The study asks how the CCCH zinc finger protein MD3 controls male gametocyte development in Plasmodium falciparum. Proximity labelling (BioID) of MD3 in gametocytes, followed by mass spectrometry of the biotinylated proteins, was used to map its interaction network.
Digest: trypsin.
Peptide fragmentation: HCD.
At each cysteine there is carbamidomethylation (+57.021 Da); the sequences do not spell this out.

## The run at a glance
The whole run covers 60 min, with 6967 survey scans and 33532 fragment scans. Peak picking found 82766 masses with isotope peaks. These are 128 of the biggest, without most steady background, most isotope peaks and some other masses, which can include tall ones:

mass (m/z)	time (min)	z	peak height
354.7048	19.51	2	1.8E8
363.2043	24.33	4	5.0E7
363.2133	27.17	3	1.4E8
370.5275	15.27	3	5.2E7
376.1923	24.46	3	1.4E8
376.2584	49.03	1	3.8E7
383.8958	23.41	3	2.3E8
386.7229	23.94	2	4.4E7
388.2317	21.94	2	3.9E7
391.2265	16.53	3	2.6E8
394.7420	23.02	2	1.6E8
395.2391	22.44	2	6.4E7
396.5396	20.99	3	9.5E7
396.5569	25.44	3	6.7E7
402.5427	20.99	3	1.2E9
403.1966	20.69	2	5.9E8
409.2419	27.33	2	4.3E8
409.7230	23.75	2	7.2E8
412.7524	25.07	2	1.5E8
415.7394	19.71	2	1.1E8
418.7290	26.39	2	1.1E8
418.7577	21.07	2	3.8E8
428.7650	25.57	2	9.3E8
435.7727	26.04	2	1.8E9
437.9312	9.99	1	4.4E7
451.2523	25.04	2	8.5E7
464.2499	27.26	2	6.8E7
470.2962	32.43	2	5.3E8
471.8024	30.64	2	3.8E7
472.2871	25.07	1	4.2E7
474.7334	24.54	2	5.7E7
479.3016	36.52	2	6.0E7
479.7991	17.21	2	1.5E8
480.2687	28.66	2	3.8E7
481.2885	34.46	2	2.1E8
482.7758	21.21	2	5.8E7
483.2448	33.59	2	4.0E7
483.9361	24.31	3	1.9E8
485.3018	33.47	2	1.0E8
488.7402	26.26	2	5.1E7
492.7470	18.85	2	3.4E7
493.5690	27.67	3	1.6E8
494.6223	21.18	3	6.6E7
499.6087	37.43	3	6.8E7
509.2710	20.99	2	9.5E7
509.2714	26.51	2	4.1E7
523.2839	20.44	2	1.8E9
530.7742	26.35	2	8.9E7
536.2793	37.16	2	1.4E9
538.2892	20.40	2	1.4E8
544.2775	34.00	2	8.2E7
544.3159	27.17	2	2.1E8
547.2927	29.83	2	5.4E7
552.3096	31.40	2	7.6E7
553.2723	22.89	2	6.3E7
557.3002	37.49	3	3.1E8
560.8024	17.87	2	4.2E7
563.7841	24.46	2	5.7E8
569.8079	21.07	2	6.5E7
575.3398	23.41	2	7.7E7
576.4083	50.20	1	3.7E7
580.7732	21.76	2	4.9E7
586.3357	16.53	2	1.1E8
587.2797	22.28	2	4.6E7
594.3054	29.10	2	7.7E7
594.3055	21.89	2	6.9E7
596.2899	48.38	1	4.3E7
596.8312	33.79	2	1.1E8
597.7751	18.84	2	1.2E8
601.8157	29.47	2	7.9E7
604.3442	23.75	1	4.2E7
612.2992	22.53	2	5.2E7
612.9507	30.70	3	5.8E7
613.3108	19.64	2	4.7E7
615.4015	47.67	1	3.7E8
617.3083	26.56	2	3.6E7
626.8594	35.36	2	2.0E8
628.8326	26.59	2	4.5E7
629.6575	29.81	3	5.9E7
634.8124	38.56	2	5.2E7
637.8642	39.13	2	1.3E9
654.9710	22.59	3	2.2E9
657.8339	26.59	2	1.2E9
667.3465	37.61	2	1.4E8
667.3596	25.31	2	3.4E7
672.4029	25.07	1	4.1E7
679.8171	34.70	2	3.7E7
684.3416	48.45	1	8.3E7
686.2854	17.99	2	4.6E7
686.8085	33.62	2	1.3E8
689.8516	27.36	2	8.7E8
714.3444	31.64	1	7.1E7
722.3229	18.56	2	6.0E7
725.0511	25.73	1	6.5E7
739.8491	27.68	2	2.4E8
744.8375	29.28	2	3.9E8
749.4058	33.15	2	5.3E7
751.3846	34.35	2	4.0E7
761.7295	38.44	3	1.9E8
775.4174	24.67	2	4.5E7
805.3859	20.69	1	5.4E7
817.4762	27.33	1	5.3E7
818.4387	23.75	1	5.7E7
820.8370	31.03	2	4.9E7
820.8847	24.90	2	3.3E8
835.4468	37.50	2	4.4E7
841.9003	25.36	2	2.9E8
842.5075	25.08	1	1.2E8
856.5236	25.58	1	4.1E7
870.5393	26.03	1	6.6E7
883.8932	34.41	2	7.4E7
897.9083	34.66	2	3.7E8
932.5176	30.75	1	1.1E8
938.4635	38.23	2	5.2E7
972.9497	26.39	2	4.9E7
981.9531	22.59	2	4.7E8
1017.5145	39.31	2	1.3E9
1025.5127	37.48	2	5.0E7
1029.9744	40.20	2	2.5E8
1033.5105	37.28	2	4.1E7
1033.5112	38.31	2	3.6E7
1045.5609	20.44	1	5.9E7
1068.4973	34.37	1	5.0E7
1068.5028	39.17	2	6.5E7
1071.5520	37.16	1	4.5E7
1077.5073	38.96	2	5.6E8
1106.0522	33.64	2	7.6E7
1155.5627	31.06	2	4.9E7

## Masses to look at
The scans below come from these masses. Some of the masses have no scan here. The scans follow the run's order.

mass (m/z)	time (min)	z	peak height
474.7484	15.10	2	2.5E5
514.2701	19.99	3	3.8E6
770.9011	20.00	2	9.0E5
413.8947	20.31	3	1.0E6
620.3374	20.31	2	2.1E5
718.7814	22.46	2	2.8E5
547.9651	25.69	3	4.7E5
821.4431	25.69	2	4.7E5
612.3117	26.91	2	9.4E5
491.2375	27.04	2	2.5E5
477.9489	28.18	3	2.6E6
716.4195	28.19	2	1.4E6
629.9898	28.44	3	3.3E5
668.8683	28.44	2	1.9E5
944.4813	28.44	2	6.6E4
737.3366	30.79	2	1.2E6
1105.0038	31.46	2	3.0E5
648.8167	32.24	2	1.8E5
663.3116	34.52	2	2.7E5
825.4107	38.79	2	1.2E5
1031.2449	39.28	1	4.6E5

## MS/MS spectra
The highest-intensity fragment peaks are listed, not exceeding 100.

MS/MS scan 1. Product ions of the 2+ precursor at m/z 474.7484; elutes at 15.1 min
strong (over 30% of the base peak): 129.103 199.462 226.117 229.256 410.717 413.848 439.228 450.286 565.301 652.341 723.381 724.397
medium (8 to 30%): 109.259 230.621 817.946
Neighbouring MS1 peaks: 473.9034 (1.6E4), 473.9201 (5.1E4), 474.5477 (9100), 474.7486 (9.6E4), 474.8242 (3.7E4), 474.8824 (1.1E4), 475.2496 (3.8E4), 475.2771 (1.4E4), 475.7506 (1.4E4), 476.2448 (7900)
Proposed peptide: AGPASDFRK
Match confidence: 0.99
Annotated peaks:
450.29  y3
565.30  y4
652.34  y5
723.38  y6
410.72  y7++
439.23  y8++
226.12  b3
129.10  y1-H2O

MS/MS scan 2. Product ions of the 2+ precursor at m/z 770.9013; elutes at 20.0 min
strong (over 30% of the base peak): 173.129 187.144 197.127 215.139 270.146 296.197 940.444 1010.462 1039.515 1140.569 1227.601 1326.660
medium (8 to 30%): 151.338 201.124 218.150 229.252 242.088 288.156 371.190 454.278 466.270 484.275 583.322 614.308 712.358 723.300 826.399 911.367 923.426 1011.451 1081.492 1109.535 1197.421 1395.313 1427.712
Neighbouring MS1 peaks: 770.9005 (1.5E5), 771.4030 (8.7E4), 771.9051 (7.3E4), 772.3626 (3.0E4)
Proposed peptide: ITVSTVNNEEHVAK
Match confidence: 0.99
Annotated peaks:
218.15  y2
454.28  y4
583.32  y5
712.36  y6
826.40  y7
940.44  y8
1039.52  y9
1140.57  y10
1227.60  y11
614.31  y11++
1326.66  y12
1427.71  y13
215.14  b2
201.12  y2-NH3
923.43  y8-NH3
197.13  b2-H2O
296.20  b3-H2O
484.28  b5-H2O
187.14  a2
270.15  int. TVS-H2O
288.16  int. TVS

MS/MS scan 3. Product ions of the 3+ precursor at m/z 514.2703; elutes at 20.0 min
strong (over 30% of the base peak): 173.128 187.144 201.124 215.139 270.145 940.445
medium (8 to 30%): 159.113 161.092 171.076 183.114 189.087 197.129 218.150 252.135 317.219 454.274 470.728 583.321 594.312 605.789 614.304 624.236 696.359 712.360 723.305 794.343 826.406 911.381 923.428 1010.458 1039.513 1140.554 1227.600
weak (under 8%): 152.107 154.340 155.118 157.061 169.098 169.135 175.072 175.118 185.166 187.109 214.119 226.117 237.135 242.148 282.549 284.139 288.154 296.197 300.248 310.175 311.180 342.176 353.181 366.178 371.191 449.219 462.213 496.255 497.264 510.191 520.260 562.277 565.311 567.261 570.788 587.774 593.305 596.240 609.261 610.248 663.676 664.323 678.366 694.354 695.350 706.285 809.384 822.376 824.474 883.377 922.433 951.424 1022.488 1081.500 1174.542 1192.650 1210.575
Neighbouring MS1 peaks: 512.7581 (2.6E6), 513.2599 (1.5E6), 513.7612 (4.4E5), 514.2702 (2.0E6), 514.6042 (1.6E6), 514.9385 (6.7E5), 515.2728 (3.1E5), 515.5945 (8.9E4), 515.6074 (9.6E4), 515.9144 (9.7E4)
Same neutral mass as scan 2, at another charge and at about the same time. Recurring here: that scan's y5, y6, y7, y8, y9, y10, y11 and y11++.
Proposed peptide: ITVSTVNNEEHVAK
Match confidence: 0.99
Annotated peaks:
218.15  y2
317.22  y3
159.11  y3++
454.27  y4
583.32  y5
712.36  y6
826.41  y7
940.45  y8
470.73  y8++
1039.51  y9
520.26  y9++
1140.55  y10
570.79  y10++
1227.60  y11
614.30  y11++
215.14  b2
201.12  y2-NH3
565.31  y5-H2O
694.35  y6-H2O
809.38  y7-NH3
922.43  y8-H2O
923.43  y8-NH3
462.21  y8-NH3++
1022.49  y9-NH3
562.28  y10-NH3++
1210.58  y11-NH3
605.79  y11-NH3++
197.13  b2-H2O
296.20  b3-H2O
187.14  a2
161.09  int. ST-CO
169.10  int. VS-H2O
171.08  int. ST-H2O
187.11  int. VS
189.09  int. ST
214.12  int. VN
237.14  int. HV
270.15  int. TVS-H2O
288.15  int. TVS
366.18  int. EHV
510.19  int. NEEH

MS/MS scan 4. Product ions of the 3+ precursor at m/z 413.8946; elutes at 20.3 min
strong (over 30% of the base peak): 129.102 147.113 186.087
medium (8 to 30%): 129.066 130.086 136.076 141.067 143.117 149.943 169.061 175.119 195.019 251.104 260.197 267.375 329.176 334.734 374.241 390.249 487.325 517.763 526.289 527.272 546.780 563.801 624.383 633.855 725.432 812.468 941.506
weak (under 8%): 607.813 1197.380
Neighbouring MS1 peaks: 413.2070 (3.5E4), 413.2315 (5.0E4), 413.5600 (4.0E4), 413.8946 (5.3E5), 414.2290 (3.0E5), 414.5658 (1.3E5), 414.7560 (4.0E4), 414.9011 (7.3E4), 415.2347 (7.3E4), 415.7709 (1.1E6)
Proposed peptide: IGQESTHINIK
Match confidence: 0.99
Annotated peaks:
147.11  y1
260.20  y2
374.24  y3
487.33  y4
624.38  y5
725.43  y6
812.47  y7
941.51  y8
563.80  y10++
129.10  y1-H2O
130.09  y1-NH3
143.12  a2

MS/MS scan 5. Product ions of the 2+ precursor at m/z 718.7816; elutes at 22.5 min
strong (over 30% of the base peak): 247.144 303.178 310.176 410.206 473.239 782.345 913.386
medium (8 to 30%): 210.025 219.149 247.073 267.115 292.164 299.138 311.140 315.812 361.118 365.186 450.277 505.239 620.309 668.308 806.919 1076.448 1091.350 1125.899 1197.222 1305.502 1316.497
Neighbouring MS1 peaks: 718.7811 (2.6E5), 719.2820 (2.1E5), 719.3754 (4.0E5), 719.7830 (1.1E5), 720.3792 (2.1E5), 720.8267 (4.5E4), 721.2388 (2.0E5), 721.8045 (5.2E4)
Proposed peptide: MDNYMNYSDQR
Match confidence: 0.99
Annotated peaks:
303.18  y2
505.24  y4
668.31  y5
782.35  y6
913.39  y7
1076.45  y8
247.07  b2
361.12  b3

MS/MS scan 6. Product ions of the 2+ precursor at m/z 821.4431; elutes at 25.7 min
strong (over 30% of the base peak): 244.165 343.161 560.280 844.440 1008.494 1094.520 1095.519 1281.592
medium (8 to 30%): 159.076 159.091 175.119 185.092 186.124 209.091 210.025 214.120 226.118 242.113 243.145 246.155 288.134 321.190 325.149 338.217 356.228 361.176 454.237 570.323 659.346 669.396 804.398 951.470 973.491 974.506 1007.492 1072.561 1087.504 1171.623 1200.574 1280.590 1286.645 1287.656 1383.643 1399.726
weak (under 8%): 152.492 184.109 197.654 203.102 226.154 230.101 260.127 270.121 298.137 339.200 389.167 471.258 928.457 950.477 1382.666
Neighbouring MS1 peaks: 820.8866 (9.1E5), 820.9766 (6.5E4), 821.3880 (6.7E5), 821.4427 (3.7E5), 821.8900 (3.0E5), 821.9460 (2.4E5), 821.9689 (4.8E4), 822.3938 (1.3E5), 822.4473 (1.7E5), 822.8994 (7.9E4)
Proposed peptide: NKLDVVEGTTNNLPK
Match confidence: 0.99
Annotated peaks:
244.17  y2
844.44  y8
973.49  y9
1072.56  y10
1171.62  y11
1286.65  y12
1399.73  y13
243.15  b2
356.23  b3
471.26  b4
570.32  b5
669.40  b6
226.15  y2-H2O
226.12  b2-NH3
338.22  b3-H2O
339.20  b3-NH3
454.24  b4-NH3
389.17  int. EGTT
1287.66  y12 M+1

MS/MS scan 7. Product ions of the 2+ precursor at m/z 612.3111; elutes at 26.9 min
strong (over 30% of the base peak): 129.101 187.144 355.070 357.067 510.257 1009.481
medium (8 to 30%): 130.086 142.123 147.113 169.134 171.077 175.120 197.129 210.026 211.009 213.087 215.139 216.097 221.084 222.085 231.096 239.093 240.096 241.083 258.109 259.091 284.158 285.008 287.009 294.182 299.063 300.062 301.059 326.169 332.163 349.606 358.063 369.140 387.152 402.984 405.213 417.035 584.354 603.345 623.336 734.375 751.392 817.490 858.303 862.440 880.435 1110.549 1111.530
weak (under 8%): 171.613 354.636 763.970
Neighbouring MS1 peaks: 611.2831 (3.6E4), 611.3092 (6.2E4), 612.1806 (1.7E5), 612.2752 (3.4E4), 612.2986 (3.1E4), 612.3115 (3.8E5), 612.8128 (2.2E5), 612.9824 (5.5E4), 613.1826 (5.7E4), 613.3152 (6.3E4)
Proposed peptide: LTEEQISEFK
Match confidence: 0.99
Annotated peaks:
147.11  y1
294.18  y2
510.26  y4
623.34  y5
751.39  y6
880.44  y7
1009.48  y8
1110.55  y9
215.14  b2
129.10  y1-H2O
130.09  y1-NH3
405.21  y3-H2O
734.38  y6-NH3
862.44  y7-H2O
197.13  b2-H2O
326.17  b3-H2O
187.14  a2
369.14  int. EEQ-H2O
387.15  int. EEQ

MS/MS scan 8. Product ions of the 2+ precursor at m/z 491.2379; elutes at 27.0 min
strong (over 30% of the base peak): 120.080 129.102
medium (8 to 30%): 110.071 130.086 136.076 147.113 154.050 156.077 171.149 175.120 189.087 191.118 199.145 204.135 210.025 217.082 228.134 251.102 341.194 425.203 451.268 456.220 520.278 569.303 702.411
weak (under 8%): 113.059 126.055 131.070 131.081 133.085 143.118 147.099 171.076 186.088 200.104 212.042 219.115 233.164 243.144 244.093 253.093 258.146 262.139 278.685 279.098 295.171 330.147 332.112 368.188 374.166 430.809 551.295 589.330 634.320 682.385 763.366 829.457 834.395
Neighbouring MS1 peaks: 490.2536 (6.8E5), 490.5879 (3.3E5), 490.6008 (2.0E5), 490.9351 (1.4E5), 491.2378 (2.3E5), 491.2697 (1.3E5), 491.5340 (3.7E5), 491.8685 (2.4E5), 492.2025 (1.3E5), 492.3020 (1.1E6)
Proposed peptide: FAENPFEK
Match confidence: 0.99
Annotated peaks:
147.11  y1
520.28  y4
634.32  y5
763.37  y6
834.40  y7
219.12  b2
129.10  y1-H2O
130.09  y1-NH3
258.15  y2-H2O
330.15  b3-H2O
191.12  a2
120.08  immonium F

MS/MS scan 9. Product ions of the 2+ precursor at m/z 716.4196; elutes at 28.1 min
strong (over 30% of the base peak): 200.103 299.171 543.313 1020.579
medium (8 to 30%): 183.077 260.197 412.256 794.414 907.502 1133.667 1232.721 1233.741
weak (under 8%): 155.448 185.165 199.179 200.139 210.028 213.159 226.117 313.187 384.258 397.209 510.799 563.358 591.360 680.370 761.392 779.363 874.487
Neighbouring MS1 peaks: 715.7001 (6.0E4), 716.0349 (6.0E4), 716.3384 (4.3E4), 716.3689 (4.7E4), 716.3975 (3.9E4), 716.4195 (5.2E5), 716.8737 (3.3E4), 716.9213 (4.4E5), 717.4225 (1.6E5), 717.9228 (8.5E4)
Proposed peptide: AQVIILNHPGEIK
Match confidence: 0.99
Annotated peaks:
260.20  y2
543.31  y5
680.37  y6
794.41  y7
907.50  y8
1020.58  y9
510.80  y9++
1133.67  y10
1232.72  y11
200.10  b2
299.17  b3
412.26  b4
183.08  b2-NH3
384.26  a4
185.17  int. VI-CO
213.16  int. VI
397.21  int. PGEI

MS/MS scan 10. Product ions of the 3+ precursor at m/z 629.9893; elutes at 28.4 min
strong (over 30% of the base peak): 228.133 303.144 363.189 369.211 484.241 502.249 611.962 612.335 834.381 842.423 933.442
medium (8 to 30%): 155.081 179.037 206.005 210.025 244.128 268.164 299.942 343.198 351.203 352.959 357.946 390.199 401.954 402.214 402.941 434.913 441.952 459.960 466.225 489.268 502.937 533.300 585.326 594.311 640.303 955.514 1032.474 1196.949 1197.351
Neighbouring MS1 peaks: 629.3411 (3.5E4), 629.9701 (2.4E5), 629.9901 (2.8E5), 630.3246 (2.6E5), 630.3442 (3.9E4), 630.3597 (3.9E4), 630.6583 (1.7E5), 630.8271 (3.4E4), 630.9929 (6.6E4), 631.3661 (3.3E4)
Proposed peptide: KDVIEQEIVSEEVNEK
Match confidence: 0.99
Annotated peaks:
390.20  y3
489.27  y4
834.38  y7
933.44  y8
244.13  b2
343.20  b3
585.33  b5
842.42  b7
955.51  b8

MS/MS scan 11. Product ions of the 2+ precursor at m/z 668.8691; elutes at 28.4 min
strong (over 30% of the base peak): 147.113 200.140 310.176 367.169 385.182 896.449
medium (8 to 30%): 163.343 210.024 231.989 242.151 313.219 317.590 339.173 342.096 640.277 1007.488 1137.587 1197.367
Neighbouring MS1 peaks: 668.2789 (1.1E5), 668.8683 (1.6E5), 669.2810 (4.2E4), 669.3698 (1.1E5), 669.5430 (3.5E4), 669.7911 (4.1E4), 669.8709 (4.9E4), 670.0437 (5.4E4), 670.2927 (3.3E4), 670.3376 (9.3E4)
Proposed peptide: AKLQDINMIYK
Match confidence: 0.90
Annotated peaks:
147.11  y1
310.18  y2
896.45  y7
1137.59  y9
200.14  b2
313.22  b3
1007.49  y8-NH3
242.15  int. LQ

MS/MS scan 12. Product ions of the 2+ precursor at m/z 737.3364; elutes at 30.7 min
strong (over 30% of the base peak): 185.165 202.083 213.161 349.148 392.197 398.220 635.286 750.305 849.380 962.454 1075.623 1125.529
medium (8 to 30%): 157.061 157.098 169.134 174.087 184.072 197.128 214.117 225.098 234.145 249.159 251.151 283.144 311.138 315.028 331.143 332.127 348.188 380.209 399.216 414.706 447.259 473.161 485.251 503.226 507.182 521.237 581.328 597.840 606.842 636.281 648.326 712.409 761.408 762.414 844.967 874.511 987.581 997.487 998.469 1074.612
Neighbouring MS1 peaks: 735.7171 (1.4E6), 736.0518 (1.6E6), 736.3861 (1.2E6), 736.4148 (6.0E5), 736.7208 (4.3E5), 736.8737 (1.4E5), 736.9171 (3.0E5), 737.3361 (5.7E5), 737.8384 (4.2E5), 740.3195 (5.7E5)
Proposed peptide: NSFYLVDNENMK
Match confidence: 0.99
Annotated peaks:
392.20  y3
521.24  y4
635.29  y5
750.31  y6
849.38  y7
962.45  y8
1125.53  y9
202.08  b2
349.15  b3
503.23  y4-H2O
184.07  b2-H2O
331.14  b3-H2O
332.13  b3-NH3
174.09  a2
185.17  int. LV-CO
213.16  int. LV
283.14  int. FY-CO
311.14  int. FY
473.16  int. DNEN
Likely interfering peptide: FLHSIIISNVNSK (2+), giving y2 234.15, y3 348.19, b3 398.22, y4 447.26, b4 485.25, y9 987.58, y10 1074.61

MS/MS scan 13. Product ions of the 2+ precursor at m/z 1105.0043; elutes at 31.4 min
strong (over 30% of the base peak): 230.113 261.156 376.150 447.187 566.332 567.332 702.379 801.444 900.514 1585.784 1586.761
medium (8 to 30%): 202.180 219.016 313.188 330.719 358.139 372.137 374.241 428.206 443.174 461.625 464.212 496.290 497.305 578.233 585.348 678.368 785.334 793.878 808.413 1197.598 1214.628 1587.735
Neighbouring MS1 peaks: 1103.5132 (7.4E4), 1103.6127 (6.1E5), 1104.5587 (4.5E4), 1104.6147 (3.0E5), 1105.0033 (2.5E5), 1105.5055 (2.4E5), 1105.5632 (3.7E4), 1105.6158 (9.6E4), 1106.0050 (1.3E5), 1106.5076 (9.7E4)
Proposed peptide: QTYACPCNANEVVDNVINK
Match confidence: 0.99
Annotated peaks:
261.16  y2
374.24  y3
702.38  y6
801.44  y7
900.51  y8
1214.63  y11
1585.78  y14
230.11  b2
464.21  b4
1197.60  y11-NH3
376.15  b3-NH3
447.19  b4-NH3
372.14  int. PCN
443.17  int. PCNA

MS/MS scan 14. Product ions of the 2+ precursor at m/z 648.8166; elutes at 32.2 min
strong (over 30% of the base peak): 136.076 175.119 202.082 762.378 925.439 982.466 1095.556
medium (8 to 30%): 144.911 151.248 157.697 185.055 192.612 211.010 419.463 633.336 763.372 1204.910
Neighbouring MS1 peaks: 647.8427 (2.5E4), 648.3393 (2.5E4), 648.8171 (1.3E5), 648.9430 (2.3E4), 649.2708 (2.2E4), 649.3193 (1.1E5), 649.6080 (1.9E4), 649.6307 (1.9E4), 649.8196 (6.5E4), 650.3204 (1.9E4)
Proposed peptide: SNLGYEVMLDR
Match confidence: 0.99
Annotated peaks:
175.12  y1
633.34  y5
762.38  y6
925.44  y7
982.47  y8
1095.56  y9
202.08  b2
763.37  b7
185.06  b2-NH3
136.08  immonium Y

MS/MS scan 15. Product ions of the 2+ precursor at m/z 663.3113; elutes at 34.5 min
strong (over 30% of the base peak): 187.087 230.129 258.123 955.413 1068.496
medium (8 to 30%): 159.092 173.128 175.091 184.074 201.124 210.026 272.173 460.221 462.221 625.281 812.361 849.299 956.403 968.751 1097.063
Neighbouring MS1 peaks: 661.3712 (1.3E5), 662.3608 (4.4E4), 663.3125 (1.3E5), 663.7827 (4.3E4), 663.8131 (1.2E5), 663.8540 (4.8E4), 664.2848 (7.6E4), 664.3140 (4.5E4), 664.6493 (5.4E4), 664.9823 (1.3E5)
Proposed peptide: AWIGSWYEEGK
Match confidence: 0.90
Annotated peaks:
462.22  y4
625.28  y5
955.41  y8
1068.50  y9
258.12  b2
230.13  a2
159.09  immonium W

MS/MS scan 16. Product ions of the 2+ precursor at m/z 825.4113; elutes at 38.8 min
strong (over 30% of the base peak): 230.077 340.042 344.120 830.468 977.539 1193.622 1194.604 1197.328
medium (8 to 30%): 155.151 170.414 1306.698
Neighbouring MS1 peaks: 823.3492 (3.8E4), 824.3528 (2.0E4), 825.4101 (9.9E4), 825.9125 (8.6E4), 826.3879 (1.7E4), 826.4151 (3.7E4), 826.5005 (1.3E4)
Proposed peptide: NDNIDTFNTVDLLR
Match confidence: 0.90
Annotated peaks:
830.47  y7
977.54  y8
1193.62  y10
1306.70  y11
230.08  b2
344.12  b3

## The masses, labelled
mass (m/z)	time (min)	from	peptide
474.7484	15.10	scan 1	AGPASDFRK
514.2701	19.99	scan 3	ITVSTVNNEEHVAK
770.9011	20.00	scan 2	ITVSTVNNEEHVAK
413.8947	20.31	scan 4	IGQESTHINIK
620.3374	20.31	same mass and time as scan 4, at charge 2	IGQESTHINIK
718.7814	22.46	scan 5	MDNYMNYSDQR
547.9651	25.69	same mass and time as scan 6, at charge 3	NKLDVVEGTTNNLPK
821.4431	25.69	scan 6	NKLDVVEGTTNNLPK
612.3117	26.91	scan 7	LTEEQISEFK
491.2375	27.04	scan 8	FAENPFEK
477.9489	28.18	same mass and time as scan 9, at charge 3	AQVIILNHPGEIK
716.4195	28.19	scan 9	AQVIILNHPGEIK
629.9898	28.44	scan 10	KDVIEQEIVSEEVNEK
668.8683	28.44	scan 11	AKLQDINMIYK
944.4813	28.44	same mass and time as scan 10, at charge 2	KDVIEQEIVSEEVNEK
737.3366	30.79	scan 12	NSFYLVDNENMK
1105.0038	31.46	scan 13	QTYACPCNANEVVDNVINK
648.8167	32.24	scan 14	SNLGYEVMLDR
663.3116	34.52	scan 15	AWIGSWYEEGK
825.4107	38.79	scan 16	NDNIDTFNTVDLLR
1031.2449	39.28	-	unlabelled